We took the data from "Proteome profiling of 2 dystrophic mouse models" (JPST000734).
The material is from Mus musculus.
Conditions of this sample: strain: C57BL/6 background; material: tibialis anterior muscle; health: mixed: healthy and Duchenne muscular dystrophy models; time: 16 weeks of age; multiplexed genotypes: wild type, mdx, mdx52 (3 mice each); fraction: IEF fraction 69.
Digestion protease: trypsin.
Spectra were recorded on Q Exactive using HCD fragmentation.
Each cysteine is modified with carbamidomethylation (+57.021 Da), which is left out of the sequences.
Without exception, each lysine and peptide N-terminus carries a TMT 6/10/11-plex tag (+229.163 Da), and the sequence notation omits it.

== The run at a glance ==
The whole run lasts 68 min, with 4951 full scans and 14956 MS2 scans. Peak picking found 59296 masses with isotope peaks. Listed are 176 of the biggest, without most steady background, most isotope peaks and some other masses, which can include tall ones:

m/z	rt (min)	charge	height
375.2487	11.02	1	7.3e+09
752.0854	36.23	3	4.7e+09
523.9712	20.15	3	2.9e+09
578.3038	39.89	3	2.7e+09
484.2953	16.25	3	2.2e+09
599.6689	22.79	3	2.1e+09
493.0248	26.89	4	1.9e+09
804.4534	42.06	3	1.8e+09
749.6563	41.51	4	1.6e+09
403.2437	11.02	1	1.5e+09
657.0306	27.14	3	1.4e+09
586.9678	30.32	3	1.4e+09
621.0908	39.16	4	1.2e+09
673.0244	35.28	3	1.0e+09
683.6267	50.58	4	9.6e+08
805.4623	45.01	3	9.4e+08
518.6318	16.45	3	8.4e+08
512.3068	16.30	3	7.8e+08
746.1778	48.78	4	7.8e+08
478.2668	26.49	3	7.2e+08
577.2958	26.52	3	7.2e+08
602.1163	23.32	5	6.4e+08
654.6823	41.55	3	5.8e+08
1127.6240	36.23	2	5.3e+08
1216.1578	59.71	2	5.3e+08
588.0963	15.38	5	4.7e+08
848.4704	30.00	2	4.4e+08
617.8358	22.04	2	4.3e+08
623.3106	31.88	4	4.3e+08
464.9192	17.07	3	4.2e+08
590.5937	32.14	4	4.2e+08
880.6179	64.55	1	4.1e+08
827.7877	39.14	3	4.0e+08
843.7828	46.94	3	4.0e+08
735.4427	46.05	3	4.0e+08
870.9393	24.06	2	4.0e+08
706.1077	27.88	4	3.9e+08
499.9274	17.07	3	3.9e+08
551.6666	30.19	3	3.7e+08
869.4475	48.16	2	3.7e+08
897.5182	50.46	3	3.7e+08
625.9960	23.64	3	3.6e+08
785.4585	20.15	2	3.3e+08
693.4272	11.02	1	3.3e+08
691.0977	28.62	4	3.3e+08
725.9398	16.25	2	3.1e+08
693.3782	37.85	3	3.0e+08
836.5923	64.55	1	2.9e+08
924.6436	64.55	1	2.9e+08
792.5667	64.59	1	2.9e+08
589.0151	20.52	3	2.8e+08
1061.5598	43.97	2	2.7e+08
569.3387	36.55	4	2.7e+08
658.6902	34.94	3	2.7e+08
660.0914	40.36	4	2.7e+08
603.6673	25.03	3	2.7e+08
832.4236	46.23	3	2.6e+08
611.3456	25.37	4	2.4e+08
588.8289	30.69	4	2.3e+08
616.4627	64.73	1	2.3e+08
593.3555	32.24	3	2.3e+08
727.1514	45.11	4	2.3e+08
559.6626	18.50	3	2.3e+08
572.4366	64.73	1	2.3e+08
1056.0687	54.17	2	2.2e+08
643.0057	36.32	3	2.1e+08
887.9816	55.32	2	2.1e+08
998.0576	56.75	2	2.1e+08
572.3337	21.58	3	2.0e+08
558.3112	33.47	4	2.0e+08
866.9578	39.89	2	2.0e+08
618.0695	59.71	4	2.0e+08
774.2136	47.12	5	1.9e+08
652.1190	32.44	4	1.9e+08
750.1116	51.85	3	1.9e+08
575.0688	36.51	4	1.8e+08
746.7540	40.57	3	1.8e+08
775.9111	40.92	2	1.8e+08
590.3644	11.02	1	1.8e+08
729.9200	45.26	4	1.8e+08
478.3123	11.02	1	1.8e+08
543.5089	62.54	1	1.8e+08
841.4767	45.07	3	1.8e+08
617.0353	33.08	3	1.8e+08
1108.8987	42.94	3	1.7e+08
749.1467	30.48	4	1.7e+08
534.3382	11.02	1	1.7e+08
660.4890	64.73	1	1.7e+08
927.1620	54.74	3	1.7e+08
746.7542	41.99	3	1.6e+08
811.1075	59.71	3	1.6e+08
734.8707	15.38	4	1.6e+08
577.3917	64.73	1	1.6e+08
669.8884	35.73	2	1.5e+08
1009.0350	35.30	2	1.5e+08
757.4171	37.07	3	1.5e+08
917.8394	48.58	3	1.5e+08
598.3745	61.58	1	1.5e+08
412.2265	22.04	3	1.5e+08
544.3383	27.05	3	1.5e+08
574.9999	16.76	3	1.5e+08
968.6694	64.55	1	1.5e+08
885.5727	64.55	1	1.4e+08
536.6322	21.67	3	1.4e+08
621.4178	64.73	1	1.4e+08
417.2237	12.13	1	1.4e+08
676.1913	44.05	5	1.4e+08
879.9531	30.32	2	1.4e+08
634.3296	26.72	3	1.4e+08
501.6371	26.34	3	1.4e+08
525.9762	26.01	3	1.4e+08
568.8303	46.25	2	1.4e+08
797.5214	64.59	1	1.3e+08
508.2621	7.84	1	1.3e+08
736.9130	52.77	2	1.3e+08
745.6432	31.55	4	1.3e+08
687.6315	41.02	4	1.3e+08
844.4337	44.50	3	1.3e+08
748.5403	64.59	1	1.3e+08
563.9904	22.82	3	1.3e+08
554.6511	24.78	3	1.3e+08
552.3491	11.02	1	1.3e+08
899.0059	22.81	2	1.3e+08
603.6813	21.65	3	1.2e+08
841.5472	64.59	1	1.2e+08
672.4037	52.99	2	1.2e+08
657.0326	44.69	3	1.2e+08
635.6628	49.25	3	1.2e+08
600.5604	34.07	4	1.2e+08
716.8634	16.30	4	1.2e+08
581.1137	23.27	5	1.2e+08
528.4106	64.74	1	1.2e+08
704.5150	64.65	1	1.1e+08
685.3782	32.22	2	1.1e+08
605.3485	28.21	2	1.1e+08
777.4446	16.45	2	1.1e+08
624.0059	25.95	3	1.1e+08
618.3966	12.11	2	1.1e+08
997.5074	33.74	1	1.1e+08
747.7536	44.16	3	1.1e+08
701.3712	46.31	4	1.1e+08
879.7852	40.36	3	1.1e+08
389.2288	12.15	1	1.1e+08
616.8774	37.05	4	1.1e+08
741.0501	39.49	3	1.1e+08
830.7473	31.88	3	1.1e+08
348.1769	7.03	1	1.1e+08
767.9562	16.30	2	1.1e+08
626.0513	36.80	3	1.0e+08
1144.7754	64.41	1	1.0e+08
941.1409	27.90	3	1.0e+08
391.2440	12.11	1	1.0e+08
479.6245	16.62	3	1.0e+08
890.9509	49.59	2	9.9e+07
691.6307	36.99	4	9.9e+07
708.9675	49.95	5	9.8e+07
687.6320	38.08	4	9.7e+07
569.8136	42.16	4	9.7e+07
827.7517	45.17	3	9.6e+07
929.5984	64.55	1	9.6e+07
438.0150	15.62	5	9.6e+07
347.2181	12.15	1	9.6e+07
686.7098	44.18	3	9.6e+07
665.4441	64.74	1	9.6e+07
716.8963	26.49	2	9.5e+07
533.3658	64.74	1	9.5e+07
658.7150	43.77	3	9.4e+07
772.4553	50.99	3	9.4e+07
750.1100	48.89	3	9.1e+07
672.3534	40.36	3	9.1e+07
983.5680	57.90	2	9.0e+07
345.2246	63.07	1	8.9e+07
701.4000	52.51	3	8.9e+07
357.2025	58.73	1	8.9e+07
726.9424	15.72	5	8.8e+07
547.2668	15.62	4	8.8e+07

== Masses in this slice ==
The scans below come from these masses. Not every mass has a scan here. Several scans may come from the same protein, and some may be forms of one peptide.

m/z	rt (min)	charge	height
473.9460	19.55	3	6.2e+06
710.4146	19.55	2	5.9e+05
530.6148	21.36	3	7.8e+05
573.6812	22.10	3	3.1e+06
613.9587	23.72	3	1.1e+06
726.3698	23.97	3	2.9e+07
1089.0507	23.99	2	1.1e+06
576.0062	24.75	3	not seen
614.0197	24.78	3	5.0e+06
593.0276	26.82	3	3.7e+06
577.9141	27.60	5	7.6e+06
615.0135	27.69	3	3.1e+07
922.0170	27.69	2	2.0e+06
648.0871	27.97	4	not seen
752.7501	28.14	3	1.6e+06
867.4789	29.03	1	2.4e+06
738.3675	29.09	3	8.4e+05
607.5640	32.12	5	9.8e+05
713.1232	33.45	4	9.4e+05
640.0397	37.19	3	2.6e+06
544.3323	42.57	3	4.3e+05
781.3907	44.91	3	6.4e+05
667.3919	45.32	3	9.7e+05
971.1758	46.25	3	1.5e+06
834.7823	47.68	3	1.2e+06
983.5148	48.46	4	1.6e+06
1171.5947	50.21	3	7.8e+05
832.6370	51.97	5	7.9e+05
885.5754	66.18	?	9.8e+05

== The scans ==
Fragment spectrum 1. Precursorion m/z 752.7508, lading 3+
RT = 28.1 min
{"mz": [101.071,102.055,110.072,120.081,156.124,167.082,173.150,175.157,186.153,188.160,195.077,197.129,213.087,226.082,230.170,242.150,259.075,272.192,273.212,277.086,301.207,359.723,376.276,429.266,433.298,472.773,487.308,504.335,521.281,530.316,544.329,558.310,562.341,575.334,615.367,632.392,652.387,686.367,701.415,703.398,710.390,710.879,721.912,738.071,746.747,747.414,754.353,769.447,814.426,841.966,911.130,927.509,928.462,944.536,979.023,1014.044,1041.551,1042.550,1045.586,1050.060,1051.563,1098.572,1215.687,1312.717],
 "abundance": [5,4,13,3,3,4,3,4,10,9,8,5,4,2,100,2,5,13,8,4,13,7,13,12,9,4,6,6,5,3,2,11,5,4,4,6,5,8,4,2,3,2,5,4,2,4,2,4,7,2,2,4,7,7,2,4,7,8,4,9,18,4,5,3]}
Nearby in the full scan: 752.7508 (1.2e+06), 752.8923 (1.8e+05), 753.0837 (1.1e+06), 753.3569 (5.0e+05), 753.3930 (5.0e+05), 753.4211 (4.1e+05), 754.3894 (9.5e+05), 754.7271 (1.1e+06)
Leading candidate: AQEQQNLGLTPEREGK, 0.99
Ion assignments: 101.071 = imm. Q; 102.055 = imm. E; 230.170 = cleaved tag; 273.212 = a1; 301.207 = b1; 359.723 = y4++; 376.276 = y1; 429.266 = b2; 433.298 = y2; 472.773 = y6++; 530.316 = a3; 544.329 = y3-H2O; 558.310 = b3; 562.341 = y3; 686.367 = b4; 701.415 = y4-NH3; 721.912 = y11++; 746.747 = p-H2O+++; 814.426 = b5; 927.509 = y6-NH3; 928.462 = b6; 944.536 = y6; 1041.551 = b7; 1042.550 = b7 isotope; 1045.586 = y7; 1098.572 = b8; 1215.687 = y9; 1312.717 = b10

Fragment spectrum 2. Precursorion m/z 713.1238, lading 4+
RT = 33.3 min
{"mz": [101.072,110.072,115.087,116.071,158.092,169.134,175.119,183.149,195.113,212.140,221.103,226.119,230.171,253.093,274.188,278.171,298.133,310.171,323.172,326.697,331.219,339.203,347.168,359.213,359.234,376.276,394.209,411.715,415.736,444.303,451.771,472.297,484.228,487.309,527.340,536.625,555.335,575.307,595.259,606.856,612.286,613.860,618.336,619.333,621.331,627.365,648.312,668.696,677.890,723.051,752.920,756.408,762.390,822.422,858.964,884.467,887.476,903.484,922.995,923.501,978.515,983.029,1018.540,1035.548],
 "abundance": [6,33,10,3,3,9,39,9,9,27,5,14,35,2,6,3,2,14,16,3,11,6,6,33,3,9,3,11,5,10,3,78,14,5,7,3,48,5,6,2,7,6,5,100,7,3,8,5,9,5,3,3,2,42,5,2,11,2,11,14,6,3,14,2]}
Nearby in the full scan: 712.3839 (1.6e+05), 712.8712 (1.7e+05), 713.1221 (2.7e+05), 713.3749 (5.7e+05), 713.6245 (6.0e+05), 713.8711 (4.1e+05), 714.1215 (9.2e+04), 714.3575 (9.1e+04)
Leading candidate: ELM(+15.99)PPQAGM(+15.99)EKEPVPLQHGDR, 0.99
Ion assignments: 101.072 = imm. Q; 110.072 = imm. H; 158.092 = y1-NH3; 175.119 = y1; 195.113 = internal-PP; 226.119 = internal-PQ; 230.171 = cleaved tag; 298.133 = y5-NH3++; 323.172 = internal-PPQ; 331.219 = a1; 339.203 = internal-PLQ; 347.168 = y3; 359.213 = b1; 394.209 = internal-PPQA; 411.715 = y7++; 444.303 = a2; 472.297 = b2; 484.228 = y4; 487.309 = internal-EK; 555.335 = b3-CH4SO; 595.259 = y5-NH3; 612.286 = y5; 619.333 = b3; 648.312 = internal-PLQHGD; 752.920 = y11++; 822.422 = y7; 903.484 = y8-H2O; 1018.540 = y9

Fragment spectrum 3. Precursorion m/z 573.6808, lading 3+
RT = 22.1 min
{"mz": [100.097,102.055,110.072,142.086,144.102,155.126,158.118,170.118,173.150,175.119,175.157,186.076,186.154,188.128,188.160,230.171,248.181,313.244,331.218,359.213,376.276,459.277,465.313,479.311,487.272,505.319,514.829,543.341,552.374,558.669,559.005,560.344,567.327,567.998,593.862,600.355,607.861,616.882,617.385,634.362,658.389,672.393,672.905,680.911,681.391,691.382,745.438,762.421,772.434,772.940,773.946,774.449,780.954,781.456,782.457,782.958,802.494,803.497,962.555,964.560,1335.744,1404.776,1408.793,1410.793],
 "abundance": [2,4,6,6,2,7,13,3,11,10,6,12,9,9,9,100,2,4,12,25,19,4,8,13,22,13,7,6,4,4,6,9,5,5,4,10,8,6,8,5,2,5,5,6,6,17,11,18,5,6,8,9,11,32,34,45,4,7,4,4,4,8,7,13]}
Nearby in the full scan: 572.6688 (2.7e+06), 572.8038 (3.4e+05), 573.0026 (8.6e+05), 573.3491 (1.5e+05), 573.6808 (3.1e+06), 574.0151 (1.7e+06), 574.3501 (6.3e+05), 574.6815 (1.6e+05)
Leading candidate: EQIKAGEEK, 0.99
Ion assignments: 102.055 = imm. E; 230.171 = cleaved tag; 331.218 = a1; 359.213 = b1; 376.276 = y1; 459.277 = a2; 479.311 = b4++; 487.272 = b2; 505.319 = y2; 514.829 = b5++; 543.341 = b6++; 560.344 = y6++; 600.355 = b3; 607.861 = b7++; 616.882 = y7++; 617.385 = y7++ isotope; 634.362 = y3; 680.911 = y8++; 691.382 = y4; 762.421 = y5

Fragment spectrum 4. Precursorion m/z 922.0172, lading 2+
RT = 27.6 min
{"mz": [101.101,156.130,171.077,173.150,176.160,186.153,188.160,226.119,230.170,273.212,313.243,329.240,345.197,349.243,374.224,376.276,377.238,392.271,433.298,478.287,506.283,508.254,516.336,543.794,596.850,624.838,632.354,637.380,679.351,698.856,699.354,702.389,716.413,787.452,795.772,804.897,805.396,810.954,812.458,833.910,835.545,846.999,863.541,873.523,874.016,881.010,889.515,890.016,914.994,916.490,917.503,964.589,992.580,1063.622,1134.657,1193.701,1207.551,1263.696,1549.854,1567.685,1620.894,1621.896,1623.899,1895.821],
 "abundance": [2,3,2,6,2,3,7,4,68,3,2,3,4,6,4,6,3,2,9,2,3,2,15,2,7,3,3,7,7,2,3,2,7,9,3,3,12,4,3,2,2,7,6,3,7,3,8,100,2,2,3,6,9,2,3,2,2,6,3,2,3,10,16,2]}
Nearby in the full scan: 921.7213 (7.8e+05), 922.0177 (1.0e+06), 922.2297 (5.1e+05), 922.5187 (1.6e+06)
Leading candidate: FEKEAAEM(+15.99)GK, 0.90
Ion assignments: 230.170 = cleaved tag; 349.243 = a1; 376.276 = y1; 377.238 = b1; 433.298 = y2; 478.287 = a2; 506.283 = b2; 516.336 = y3-CH4SO; 632.354 = b7++; 716.413 = y5-CH4SO; 787.452 = y6-CH4SO; 835.545 = a3; 863.541 = b3; 890.016 = p-CH4SO++; 916.490 = y7-CH4SO; 964.589 = a4; 992.580 = b4; 1063.622 = b5; 1134.657 = b6; 1263.696 = b7

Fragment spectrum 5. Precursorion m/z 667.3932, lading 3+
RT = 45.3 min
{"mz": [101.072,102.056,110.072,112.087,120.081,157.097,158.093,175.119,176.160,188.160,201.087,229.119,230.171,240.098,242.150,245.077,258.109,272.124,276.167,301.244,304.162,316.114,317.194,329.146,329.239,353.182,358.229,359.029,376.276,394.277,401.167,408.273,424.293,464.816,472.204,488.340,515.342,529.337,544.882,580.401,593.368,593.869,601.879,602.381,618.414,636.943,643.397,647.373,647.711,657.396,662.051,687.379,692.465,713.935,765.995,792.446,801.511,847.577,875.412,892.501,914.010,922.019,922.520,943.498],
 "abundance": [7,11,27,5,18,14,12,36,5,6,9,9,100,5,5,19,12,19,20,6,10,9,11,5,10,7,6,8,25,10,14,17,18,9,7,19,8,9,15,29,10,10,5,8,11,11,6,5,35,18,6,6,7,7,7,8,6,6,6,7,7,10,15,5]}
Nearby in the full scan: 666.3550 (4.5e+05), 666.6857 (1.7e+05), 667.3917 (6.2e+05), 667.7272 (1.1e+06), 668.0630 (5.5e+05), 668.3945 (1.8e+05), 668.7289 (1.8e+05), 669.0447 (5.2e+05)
Leading candidate: VKELEQQLQEAAR, 0.99
Ion assignments: 101.072 = imm. Q; 102.056 = imm. E; 112.087 = imm. R-NH3; 158.093 = y1-NH3; 175.119 = y1; 230.171 = cleaved tag; 301.244 = a1; 317.194 = y3; 329.239 = b1; 408.273 = b3++; 464.816 = b4++; 529.337 = b5++; 593.368 = b6++; 593.869 = b6++ isotope; 657.396 = b7++; 687.379 = y6; 713.935 = b8++; 943.498 = y8

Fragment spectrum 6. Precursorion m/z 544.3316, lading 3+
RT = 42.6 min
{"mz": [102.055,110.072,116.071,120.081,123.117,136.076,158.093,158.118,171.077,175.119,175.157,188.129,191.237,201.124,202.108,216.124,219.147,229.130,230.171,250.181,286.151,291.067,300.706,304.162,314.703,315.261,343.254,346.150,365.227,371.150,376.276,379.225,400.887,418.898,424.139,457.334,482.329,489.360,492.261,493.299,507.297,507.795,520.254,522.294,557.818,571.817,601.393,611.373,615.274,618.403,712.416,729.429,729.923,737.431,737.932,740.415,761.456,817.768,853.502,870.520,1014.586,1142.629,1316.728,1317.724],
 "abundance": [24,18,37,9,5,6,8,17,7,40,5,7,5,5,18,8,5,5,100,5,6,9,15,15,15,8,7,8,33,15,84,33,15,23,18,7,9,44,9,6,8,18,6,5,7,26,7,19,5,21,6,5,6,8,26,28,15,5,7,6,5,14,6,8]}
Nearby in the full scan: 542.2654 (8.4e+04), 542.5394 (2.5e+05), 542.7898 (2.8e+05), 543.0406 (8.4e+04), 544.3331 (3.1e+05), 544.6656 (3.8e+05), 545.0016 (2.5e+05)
Leading candidate: LREEIE(+14.02)ELK, 0.90
Ion assignments: 102.055 = imm. E; 230.171 = cleaved tag; 250.181 = b2++; 314.703 = b3++; 315.261 = a1; 343.254 = b1; 376.276 = y1; 379.225 = b4++; 482.329 = b2-NH3; 489.360 = y2; 507.297 = b6++; 557.818 = y7-H2O++; 571.817 = b7++; 611.373 = b3-NH3; 618.403 = y3; 740.415 = b4-NH3; 761.456 = y4; 853.502 = b5-NH3; 870.520 = b5; 1142.629 = b7

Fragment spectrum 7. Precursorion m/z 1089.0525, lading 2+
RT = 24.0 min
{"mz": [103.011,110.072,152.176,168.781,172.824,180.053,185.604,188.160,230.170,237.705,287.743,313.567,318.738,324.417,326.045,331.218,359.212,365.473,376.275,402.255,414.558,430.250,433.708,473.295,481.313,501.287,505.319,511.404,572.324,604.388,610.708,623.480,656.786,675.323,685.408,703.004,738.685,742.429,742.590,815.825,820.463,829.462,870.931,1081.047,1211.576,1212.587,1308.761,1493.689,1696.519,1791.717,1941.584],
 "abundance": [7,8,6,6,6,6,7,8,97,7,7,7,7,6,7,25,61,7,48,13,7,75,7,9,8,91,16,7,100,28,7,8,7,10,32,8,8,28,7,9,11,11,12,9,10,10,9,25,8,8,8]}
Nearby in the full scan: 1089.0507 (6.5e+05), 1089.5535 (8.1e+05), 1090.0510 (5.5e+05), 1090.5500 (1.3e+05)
Leading candidate: EAAALGSHGSCSSEVEK, 0.99
Ion assignments: 110.072 = imm. H; 230.170 = cleaved tag; 331.218 = a1; 359.212 = b1; 376.275 = y1; 402.255 = a2; 430.250 = b2; 473.295 = a3; 501.287 = b3; 505.319 = y2; 572.324 = b4; 604.388 = y3; 685.408 = b5; 742.429 = b6; 820.463 = y5; 829.462 = b7; 1211.576 = y9; 1212.587 = y9 isotope

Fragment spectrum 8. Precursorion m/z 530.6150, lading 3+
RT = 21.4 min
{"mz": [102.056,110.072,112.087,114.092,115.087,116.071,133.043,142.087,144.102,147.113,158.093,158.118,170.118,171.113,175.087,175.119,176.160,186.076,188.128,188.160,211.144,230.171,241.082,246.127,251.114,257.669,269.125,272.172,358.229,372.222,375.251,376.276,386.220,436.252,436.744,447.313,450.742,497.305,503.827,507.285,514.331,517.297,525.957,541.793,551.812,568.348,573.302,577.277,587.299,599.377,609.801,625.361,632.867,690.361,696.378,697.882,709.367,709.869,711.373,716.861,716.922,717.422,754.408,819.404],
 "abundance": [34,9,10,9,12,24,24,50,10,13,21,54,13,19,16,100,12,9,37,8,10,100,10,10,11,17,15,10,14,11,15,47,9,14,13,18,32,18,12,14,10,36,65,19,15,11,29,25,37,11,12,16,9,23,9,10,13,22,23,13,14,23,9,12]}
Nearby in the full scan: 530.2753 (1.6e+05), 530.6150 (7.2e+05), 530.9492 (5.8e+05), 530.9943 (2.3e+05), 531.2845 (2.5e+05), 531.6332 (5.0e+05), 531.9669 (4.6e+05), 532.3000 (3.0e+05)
Leading candidate: QRQEELCLER, 0.99
Ion assignments: 102.056 = imm. E; 112.087 = imm. R-NH3; 133.043 = imm. C(cam); 158.093 = y1-NH3; 175.119 = y1; 230.171 = cleaved tag; 257.669 = b2++; 358.229 = b1; 386.220 = b4++; 450.742 = b5++; 497.305 = b2-NH3; 507.285 = b6++; 514.331 = b2; 577.277 = y4; 587.299 = b7++; 625.361 = b3-NH3; 690.361 = y5; 754.408 = b4-NH3; 819.404 = y6

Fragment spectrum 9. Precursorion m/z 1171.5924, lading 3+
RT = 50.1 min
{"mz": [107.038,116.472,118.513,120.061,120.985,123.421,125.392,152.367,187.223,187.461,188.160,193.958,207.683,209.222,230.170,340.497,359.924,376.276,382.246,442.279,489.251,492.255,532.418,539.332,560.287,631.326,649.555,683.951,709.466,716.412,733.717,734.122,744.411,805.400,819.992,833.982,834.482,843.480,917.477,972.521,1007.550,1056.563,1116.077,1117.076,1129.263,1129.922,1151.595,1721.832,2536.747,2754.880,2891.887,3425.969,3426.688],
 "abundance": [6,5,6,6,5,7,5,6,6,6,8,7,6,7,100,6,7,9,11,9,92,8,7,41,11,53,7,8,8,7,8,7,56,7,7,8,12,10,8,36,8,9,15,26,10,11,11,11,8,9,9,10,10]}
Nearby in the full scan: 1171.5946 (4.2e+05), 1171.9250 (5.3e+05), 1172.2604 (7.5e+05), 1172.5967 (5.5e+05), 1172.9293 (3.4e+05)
Leading candidate: SGDAAIVEM(+15.99)VPGKPM(+15.99)CVESFSQYPPLGR, 0.90
Ion assignments: 230.170 = cleaved tag; 442.279 = y4; 489.251 = b3; 539.332 = y5; 560.287 = b4; 631.326 = b5; 716.412 = a6; 744.411 = b6; 843.480 = b7; 917.477 = y8; 972.521 = b8; 1117.076 = b17++; 1151.595 = y10

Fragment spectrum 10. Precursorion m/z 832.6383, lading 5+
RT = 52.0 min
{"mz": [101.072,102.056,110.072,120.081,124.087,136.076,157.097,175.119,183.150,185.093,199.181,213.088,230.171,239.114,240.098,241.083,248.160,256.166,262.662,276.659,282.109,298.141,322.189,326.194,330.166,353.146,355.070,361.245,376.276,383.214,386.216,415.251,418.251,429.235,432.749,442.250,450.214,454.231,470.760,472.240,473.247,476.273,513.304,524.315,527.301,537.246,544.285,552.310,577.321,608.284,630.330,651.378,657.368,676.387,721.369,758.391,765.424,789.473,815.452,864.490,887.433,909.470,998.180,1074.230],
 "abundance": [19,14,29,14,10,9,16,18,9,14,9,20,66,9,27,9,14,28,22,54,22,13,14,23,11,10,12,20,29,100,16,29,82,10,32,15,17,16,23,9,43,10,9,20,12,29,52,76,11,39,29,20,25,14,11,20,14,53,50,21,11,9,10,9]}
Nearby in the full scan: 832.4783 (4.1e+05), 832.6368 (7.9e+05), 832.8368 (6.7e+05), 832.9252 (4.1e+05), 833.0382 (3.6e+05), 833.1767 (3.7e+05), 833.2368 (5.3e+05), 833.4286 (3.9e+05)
Leading candidate: not identified

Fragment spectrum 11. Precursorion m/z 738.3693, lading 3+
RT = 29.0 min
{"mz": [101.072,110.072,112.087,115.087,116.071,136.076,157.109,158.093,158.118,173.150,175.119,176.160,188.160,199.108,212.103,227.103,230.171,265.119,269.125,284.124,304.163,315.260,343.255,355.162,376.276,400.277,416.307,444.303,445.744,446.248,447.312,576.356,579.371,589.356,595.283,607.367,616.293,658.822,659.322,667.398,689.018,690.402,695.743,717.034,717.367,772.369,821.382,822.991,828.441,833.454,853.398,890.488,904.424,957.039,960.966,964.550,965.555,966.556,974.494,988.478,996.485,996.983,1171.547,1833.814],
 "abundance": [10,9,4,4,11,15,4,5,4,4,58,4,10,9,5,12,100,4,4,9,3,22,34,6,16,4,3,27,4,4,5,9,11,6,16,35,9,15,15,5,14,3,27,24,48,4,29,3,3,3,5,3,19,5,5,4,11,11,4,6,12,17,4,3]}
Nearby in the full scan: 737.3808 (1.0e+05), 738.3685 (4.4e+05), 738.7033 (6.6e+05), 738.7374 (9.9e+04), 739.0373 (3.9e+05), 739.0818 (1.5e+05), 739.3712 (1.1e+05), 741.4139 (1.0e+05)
Leading candidate: ITYPEGAM(+15.99)QRPEQYER, 0.98
Ion assignments: 101.072 = imm. Q; 112.087 = imm. R-NH3; 136.076 = imm. Y; 157.109 = y1-H2O; 158.093 = y1-NH3; 175.119 = y1; 230.171 = cleaved tag; 284.124 = internal-PEG; 304.163 = y2; 315.260 = a1; 343.255 = b1; 355.162 = internal-PEQ; 416.307 = a2; 444.303 = b2; 579.371 = a3; 589.356 = b3-H2O; 595.283 = y4; 607.367 = b3; 717.034 = p-CH4SO+++; 717.367 = p-CH4SO+++ isotope; 821.382 = y6; 890.488 = b6

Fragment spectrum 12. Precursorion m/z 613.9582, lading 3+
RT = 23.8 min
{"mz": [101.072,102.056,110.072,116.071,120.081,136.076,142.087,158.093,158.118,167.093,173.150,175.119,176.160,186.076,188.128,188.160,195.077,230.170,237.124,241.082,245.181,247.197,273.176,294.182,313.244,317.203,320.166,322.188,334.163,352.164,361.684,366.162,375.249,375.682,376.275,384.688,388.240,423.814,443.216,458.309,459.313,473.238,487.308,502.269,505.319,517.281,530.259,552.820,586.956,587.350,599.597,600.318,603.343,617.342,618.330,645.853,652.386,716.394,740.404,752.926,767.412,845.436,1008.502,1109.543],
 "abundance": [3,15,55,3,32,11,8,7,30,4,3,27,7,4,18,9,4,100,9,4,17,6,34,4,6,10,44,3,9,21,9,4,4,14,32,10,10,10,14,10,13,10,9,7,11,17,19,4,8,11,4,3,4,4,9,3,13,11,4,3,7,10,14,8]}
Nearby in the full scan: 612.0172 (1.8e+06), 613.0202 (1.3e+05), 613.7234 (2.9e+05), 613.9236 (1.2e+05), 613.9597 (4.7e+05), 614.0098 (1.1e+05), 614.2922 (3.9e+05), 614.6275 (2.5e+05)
Leading candidate: M(+15.99)CGHTYEEEAIVR, 0.99
Ion assignments: 102.056 = imm. E; 110.072 = imm. H; 136.076 = imm. Y; 158.093 = y1-NH3; 175.119 = y1; 230.170 = cleaved tag; 294.182 = y5++; 366.162 = b4++; 443.216 = internal-EEAI; 458.309 = y4; 473.238 = b2-CH4SO; 530.259 = b3-CH4SO; 587.350 = y5; 716.394 = y6; 845.436 = y7; 1008.502 = y8; 1109.543 = y9

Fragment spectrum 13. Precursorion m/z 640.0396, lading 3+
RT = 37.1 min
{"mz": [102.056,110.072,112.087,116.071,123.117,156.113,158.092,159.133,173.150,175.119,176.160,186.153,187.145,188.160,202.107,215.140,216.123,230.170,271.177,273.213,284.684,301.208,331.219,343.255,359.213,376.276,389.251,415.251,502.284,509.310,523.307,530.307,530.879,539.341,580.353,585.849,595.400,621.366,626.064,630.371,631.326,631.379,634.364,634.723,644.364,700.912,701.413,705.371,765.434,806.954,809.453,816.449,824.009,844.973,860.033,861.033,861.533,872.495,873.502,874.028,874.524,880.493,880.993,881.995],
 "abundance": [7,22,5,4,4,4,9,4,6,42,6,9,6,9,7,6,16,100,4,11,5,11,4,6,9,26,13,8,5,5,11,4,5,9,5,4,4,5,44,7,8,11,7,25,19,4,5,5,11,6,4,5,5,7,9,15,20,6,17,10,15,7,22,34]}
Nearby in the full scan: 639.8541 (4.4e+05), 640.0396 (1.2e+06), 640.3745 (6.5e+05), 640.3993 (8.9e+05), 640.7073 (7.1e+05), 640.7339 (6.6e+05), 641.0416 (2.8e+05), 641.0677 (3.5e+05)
Leading candidate: ANSEGKLELETLR, 0.99
Ion assignments: 102.056 = imm. E; 112.087 = imm. R-NH3; 158.092 = y1-NH3; 175.119 = y1; 230.170 = cleaved tag; 271.177 = y2-NH3; 273.213 = a1; 301.208 = b1; 389.251 = y3; 415.251 = b2; 502.284 = b3; 523.307 = b6++; 631.326 = b4; 631.379 = y5; 634.364 = p-NH3+++; 644.364 = b8++; 700.912 = b9++; 701.413 = b9++ isotope; 765.434 = b10++; 806.954 = b11-H2O++; 809.453 = y12++; 872.495 = b12++; 873.502 = y7

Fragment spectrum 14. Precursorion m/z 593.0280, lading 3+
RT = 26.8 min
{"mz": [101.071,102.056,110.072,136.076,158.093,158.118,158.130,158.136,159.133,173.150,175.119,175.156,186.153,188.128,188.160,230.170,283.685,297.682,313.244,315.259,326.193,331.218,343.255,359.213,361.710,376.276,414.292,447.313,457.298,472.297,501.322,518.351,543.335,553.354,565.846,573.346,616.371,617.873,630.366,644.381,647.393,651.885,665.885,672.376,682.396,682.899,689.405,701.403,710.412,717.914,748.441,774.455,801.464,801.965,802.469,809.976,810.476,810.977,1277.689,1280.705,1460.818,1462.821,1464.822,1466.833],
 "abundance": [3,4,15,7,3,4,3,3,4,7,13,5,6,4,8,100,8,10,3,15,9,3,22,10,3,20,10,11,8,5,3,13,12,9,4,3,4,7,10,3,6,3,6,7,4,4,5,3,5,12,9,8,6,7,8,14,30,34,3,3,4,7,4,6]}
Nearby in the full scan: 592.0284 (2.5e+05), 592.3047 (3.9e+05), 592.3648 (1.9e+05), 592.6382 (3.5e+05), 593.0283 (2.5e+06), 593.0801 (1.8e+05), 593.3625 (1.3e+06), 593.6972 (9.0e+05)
Leading candidate: LAEEKTEAAK, 0.99
Ion assignments: 102.056 = imm. E; 230.170 = cleaved tag; 315.259 = a1; 343.255 = b1; 376.276 = y1; 414.292 = b2; 447.313 = y2; 501.322 = y3-NH3; 518.351 = y3; 543.335 = b3; 553.354 = y6++; 565.846 = b6++; 617.873 = y7++; 630.366 = b7++; 644.381 = a4; 647.393 = y4; 665.885 = b8++; 672.376 = b4; 682.396 = y8++; 682.899 = y8++ isotope; 701.403 = b9++; 717.914 = y9++; 748.441 = y5

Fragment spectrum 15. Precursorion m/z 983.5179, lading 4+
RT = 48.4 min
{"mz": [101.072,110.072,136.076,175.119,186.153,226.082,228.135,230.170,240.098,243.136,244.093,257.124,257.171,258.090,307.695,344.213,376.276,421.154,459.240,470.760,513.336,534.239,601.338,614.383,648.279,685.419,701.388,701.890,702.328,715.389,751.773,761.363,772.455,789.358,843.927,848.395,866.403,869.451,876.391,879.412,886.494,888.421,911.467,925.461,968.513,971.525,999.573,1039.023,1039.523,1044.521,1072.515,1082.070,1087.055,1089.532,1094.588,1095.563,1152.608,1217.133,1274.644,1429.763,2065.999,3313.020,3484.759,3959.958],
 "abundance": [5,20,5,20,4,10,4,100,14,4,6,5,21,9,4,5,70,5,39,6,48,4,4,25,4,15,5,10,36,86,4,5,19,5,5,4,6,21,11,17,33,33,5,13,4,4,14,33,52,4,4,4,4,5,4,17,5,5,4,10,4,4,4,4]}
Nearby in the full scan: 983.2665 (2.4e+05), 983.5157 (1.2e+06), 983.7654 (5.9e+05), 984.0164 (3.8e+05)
Leading candidate: NDQDSSPVKPCYLNILENEQQLNSATHK as its M+1 isotope, 0.95
Ion assignments: 101.072 = imm. Q; 110.072 = imm. H; 136.076 = imm. Y; 228.135 = internal-LN; 230.170 = cleaved tag; 243.136 = internal-LE; 244.093 = internal-DQ; 257.124 = internal-QQ; 257.171 = y2++; 258.090 = internal-PC; 307.695 = y3++; 344.213 = b1; 376.276 = y1; 421.154 = internal-PCY; 459.240 = b2; 513.336 = y2; 534.239 = internal-PCYL; 614.383 = y3; 648.279 = internal-PCYLN; 685.419 = y4; 702.328 = b4; 715.389 = b9++; 761.363 = a5; 772.455 = y5; 789.358 = b5; 843.927 = b11++; 848.395 = a6; 876.391 = b6; 886.494 = y6; 925.461 = b12++; 999.573 = y7; 1039.023 = b14++; 1039.523 = b14++ isotope; 1044.521 = a8; 1072.515 = b8; 1087.055 = b15-NH3++; 1095.563 = b15++; 1429.763 = b9

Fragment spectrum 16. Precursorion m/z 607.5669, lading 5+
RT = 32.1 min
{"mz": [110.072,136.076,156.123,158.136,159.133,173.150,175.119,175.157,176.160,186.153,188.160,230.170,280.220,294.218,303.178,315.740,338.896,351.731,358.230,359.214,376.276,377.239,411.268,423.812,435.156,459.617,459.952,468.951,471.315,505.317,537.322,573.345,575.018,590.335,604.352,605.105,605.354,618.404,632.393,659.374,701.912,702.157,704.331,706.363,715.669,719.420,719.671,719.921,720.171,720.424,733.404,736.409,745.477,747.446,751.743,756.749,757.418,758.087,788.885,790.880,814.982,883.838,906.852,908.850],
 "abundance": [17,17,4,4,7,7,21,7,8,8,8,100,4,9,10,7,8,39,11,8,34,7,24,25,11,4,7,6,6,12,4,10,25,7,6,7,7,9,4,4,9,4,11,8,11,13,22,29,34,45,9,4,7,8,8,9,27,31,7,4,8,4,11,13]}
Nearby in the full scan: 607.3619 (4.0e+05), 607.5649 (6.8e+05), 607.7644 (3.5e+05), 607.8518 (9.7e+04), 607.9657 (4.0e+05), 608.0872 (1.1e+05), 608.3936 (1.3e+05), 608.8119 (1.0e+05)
Leading candidate: KDEESKPGEQKLELEK as its M+1 isotope, 0.80
Ion assignments: 230.170 = cleaved tag; 294.218 = b1++; 351.731 = b2++; 376.276 = y1; 468.951 = b6+++; 505.317 = y2; 618.404 = y3; 747.446 = y4; 814.982 = y10++

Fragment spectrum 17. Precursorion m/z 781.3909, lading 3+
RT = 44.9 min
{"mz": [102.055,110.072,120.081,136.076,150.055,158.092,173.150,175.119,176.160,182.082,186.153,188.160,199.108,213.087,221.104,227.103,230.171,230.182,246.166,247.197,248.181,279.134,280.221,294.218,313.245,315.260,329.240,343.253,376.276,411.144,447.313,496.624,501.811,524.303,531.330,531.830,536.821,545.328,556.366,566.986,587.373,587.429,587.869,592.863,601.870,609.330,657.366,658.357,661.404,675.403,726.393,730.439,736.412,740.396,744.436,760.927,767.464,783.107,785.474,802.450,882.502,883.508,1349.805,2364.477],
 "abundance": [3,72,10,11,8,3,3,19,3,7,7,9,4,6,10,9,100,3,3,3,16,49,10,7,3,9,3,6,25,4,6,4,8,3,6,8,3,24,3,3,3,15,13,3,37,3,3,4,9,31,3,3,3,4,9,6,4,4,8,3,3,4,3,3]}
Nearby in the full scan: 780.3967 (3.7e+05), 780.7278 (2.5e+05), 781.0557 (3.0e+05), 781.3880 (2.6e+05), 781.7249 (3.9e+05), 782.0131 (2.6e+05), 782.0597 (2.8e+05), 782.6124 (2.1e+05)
Leading candidate: KPFGNSLFHM(+15.99)EDGEPY, 0.75
Ion assignments: 102.055 = imm. E; 110.072 = imm. H; 120.081 = imm. F; 136.076 = imm. Y; 182.082 = y1; 199.108 = internal-EP-CO; 227.103 = internal-EP; 230.171 = cleaved tag; 279.134 = y2; 294.218 = b1++; 501.811 = b5++; 545.328 = b6++; 587.429 = b1; 592.863 = b7-H2O++; 601.870 = b7++; 675.403 = b8++; 1349.805 = b8

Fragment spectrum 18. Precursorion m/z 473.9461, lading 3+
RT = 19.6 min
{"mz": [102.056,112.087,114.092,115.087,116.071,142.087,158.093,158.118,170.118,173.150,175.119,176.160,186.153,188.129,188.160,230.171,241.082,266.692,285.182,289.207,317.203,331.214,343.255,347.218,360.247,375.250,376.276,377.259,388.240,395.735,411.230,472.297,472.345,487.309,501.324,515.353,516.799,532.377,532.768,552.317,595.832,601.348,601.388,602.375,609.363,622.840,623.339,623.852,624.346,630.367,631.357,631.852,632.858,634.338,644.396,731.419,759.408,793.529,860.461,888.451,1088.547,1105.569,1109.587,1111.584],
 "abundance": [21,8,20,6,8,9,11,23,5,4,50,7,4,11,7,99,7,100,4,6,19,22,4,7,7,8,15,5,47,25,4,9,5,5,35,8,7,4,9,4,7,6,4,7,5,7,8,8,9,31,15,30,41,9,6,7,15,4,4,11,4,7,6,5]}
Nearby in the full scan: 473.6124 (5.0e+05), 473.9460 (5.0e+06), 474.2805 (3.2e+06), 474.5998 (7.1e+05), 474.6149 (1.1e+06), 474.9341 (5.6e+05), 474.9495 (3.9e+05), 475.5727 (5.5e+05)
Leading candidate: SALEEEKR, 0.99
Ion assignments: 102.056 = imm. E; 112.087 = imm. R-NH3; 158.093 = y1-NH3; 175.119 = y1; 230.171 = cleaved tag; 266.692 = y2++; 289.207 = a1; 317.203 = b1; 331.214 = y3++; 360.247 = a2; 388.240 = b2; 395.735 = y4++; 487.309 = internal-EK; 501.324 = b3; 515.353 = y2-NH3; 516.799 = y6++; 532.377 = y2; 552.317 = y7++; 602.375 = a4; 630.367 = b4; 644.396 = y3-NH3; 731.419 = a5; 759.408 = b5; 860.461 = a6; 888.451 = b6

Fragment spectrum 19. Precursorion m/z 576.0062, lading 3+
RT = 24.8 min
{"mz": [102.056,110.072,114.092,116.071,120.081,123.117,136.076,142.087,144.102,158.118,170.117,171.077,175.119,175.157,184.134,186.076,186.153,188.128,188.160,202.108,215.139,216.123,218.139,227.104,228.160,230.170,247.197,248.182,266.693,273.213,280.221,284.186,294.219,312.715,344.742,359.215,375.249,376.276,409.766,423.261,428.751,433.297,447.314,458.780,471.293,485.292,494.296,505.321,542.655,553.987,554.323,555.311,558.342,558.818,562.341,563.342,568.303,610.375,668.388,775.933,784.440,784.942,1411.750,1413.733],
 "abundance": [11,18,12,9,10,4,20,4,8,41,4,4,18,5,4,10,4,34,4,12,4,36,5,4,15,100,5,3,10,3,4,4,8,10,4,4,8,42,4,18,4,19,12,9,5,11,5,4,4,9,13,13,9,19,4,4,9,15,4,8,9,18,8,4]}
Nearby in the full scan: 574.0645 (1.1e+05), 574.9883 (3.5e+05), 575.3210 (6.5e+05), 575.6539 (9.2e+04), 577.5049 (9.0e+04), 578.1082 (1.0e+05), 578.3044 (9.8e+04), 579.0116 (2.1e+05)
Leading candidate: KEEAAEYAK, 0.99
Ion assignments: 102.056 = imm. E; 136.076 = imm. Y; 230.170 = cleaved tag; 294.219 = b1++; 376.276 = y1; 423.261 = b3++; 447.314 = y2; 458.780 = b4++; 485.292 = b5-H2O++; 494.296 = b5++; 558.818 = b6++; 610.375 = y3

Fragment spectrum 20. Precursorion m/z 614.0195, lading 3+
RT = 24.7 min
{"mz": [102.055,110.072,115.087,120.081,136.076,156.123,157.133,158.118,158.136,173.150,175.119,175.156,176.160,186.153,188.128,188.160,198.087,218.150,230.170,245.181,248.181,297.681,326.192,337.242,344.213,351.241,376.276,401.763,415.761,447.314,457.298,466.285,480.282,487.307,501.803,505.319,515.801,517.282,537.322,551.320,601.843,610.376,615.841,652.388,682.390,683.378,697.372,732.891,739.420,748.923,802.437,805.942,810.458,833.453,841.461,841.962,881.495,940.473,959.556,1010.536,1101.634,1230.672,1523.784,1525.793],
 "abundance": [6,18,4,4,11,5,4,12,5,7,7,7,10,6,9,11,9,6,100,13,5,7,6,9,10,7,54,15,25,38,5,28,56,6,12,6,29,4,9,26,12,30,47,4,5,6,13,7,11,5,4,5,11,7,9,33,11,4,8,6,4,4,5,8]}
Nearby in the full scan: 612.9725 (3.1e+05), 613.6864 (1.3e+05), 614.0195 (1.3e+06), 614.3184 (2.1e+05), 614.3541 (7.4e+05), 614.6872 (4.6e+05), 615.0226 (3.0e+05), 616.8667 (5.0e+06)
Relative to scan 19, this peptide measures about 114.04 Da heavier. The peaks in common include scan 19's y1, y2 and y3. Moved by the same mass, divided by the ion's charge: scan 19's b1++ to 351.241 (b2++ here), b3++ to 480.282 (b4++ here), b4++ to 515.801 (b5++ here), b5++ to 551.320 (b6++ here), b6++ to 615.841 (b7++ here).
Leading candidate: NKEEAAEYAK, 0.99
Ion assignments: 102.055 = imm. E; 136.076 = imm. Y; 230.170 = cleaved tag; 344.213 = b1; 351.241 = b2++; 376.276 = y1; 415.761 = b3++; 447.314 = y2; 480.282 = b4++; 487.307 = internal-KE; 515.801 = b5++; 551.320 = b6++; 610.376 = y3; 615.841 = b7++; 697.372 = b8++; 732.891 = b9++; 739.420 = y4; 748.923 = y9++; 810.458 = y5; 881.495 = y6; 959.556 = b4; 1010.536 = y7; 1101.634 = b6; 1230.672 = b7

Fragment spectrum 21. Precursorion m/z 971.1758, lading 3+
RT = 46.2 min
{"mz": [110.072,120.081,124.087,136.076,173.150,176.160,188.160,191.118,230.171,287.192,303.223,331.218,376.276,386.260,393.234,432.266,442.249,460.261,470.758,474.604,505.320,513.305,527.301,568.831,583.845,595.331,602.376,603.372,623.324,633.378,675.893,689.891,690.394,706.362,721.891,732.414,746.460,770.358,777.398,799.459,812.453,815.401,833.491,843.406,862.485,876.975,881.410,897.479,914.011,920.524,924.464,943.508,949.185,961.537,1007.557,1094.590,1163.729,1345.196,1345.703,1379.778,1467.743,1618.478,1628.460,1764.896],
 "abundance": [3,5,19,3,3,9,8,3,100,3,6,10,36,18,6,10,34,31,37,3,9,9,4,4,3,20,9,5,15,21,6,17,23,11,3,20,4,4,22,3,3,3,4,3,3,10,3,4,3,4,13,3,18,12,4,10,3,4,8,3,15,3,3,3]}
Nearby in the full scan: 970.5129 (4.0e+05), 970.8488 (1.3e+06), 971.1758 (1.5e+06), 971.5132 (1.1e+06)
Leading candidate: TEYM(+15.99)AFPKPFESSSSLGAEK as its M+2 isotope, 0.90
Ion assignments: 120.081 = imm. F; 136.076 = imm. Y; 230.171 = cleaved tag; 303.223 = a1; 331.218 = b1; 376.276 = y1; 432.266 = a2; 442.249 = b2-H2O; 460.261 = b2; 505.320 = y2; 595.331 = a3; 623.324 = b3; 633.378 = y4; 706.362 = b4-CH4SO; 721.891 = b8++; 746.460 = y5; 770.358 = b4; 777.398 = b5-CH4SO; 833.491 = y6; 920.524 = y7; 924.464 = b6-CH4SO; 949.185 = p-CH4SO+++; 961.537 = y14++; 1007.557 = y8; 1094.590 = y9; 1467.743 = y12

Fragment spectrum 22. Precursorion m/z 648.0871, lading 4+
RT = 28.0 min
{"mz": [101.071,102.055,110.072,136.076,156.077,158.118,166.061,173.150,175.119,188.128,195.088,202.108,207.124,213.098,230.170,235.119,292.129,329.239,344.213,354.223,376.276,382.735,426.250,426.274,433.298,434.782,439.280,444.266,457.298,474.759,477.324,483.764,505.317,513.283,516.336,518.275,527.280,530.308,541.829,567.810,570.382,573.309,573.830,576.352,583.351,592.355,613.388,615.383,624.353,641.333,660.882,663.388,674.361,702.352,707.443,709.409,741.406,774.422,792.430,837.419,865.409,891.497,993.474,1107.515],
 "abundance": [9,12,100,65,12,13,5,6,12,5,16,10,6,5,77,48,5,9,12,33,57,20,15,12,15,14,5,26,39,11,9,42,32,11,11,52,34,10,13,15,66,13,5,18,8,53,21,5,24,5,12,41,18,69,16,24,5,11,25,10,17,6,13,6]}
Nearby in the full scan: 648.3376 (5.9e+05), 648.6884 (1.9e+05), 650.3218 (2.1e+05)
Leading candidate: VDEEYQNPHTVDRVPM(+15.99)GK as its M+1 isotope, 0.85; else VDEEYQNPHTVDRVP(+15.99)MGK as its M+1 isotope, 0.10
Too few site-determining ions to place the modification firmly.
Ion assignments for the leading candidate: 101.071 = imm. Q; 102.055 = imm. E; 110.072 = imm. H; 136.076 = imm. Y; 230.170 = cleaved tag; 329.239 = b1; 376.276 = y1; 433.298 = y2; 444.266 = b2; 516.336 = y3-CH4SO; 541.829 = y8-CH4SO++; 573.309 = b3; 573.830 = y8++; 592.355 = y9-CH4SO++; 613.388 = y4-CH4SO; 624.353 = y9++; 674.361 = a4; 702.352 = b4; 709.409 = y11-CH4SO++; 741.406 = y11++; 837.419 = a5; 865.409 = b5; 993.474 = b6; 1107.515 = b7

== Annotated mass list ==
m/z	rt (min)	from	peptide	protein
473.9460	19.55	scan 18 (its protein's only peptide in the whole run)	SALEEEKR	Myoc (rests on one peptide)
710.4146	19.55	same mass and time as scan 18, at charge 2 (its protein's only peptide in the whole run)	SALEEEKR	Myoc (rests on one peptide)
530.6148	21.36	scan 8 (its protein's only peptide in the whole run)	QRQEELCLER	Rbp4 (rests on one peptide)
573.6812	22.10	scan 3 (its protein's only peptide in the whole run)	EQIKAGEEK	Aimp1 (rests on one peptide)
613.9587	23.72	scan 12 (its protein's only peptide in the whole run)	M(+15.99)CGHTYEEEAIVR	Nsmce2 (rests on one peptide)
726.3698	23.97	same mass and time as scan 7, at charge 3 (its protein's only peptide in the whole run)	EAAALGSHGSCSSEVEK	Atp6v1g1 (rests on one peptide)
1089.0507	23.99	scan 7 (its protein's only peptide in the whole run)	EAAALGSHGSCSSEVEK	Atp6v1g1 (rests on one peptide)
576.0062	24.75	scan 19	KEEAAEYAK	Rps6
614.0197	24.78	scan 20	NKEEAAEYAK	Rps6
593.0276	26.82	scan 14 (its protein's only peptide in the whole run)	LAEEKTEAAK	Eif3a (rests on one peptide)
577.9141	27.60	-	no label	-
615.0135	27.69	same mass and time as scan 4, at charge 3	FEKEAAEM(+15.99)GK	Eef1a2 (or a close relative)
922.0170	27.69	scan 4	FEKEAAEM(+15.99)GK	Eef1a2 (or a close relative)
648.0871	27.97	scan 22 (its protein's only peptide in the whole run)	VDEEYQNPHTVDRVPM(+15.99)GK as its M+1 isotope (site uncertain)	Phka1 (rests on one peptide)
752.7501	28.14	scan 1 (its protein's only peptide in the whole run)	AQEQQNLGLTPEREGK	Cacng6 (rests on one peptide)
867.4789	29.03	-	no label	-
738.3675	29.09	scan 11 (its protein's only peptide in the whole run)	ITYPEGAM(+15.99)QRPEQYER	St3gal3 (rests on one peptide)
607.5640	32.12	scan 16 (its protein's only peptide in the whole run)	KDEESKPGEQKLELEK as its M+1 isotope (uncertain)	Alpk3, if the peptide is right (rests on one peptide)
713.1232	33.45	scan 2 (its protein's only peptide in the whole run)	ELM(+15.99)PPQAGM(+15.99)EKEPVPLQHGDR	Vcpip1 (rests on one peptide)
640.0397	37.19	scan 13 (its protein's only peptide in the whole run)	ANSEGKLELETLR	Clip1 (rests on one peptide)
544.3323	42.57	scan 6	LREEIE(+14.02)ELK	Uso1
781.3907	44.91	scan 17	KPFGNSLFHM(+15.99)EDGEPY (uncertain)	Ldb3, if the peptide is right
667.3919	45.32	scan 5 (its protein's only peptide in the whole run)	VKELEQQLQEAAR	Phldb1 (rests on one peptide)
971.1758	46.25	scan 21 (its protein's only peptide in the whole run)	TEYM(+15.99)AFPKPFESSSSLGAEK as its M+2 isotope	Pcm1 (rests on one peptide)
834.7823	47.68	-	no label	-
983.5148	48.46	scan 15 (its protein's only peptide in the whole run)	NDQDSSPVKPCYLNILENEQQLNSATHK as its M+1 isotope	Pcm1 (rests on one peptide)
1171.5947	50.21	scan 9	SGDAAIVEM(+15.99)VPGKPM(+15.99)CVESFSQYPPLGR	Eef1a2
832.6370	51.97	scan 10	no label	-
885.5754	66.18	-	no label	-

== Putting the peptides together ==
- Scans 4 and 9: 2 peptides of Elongation factor 1-alpha 2 (Eef1a2, P62631). These scans cover residues 42-51 and 396-423 of its 463 residues. 1 of the peptides could also come from a close relative.
- Scans 15 and 21: 2 peptides of Pericentriolar material 1 protein (Pcm1, Q9R0L6). These scans cover residues 1171-1190 and 1863-1890 of its 2025 residues.
- Scans 19 and 20: 2 peptides of Small ribosomal subunit protein eS6 (Rps6, P62754). These scans cover residues 202-211 of its 249 residues.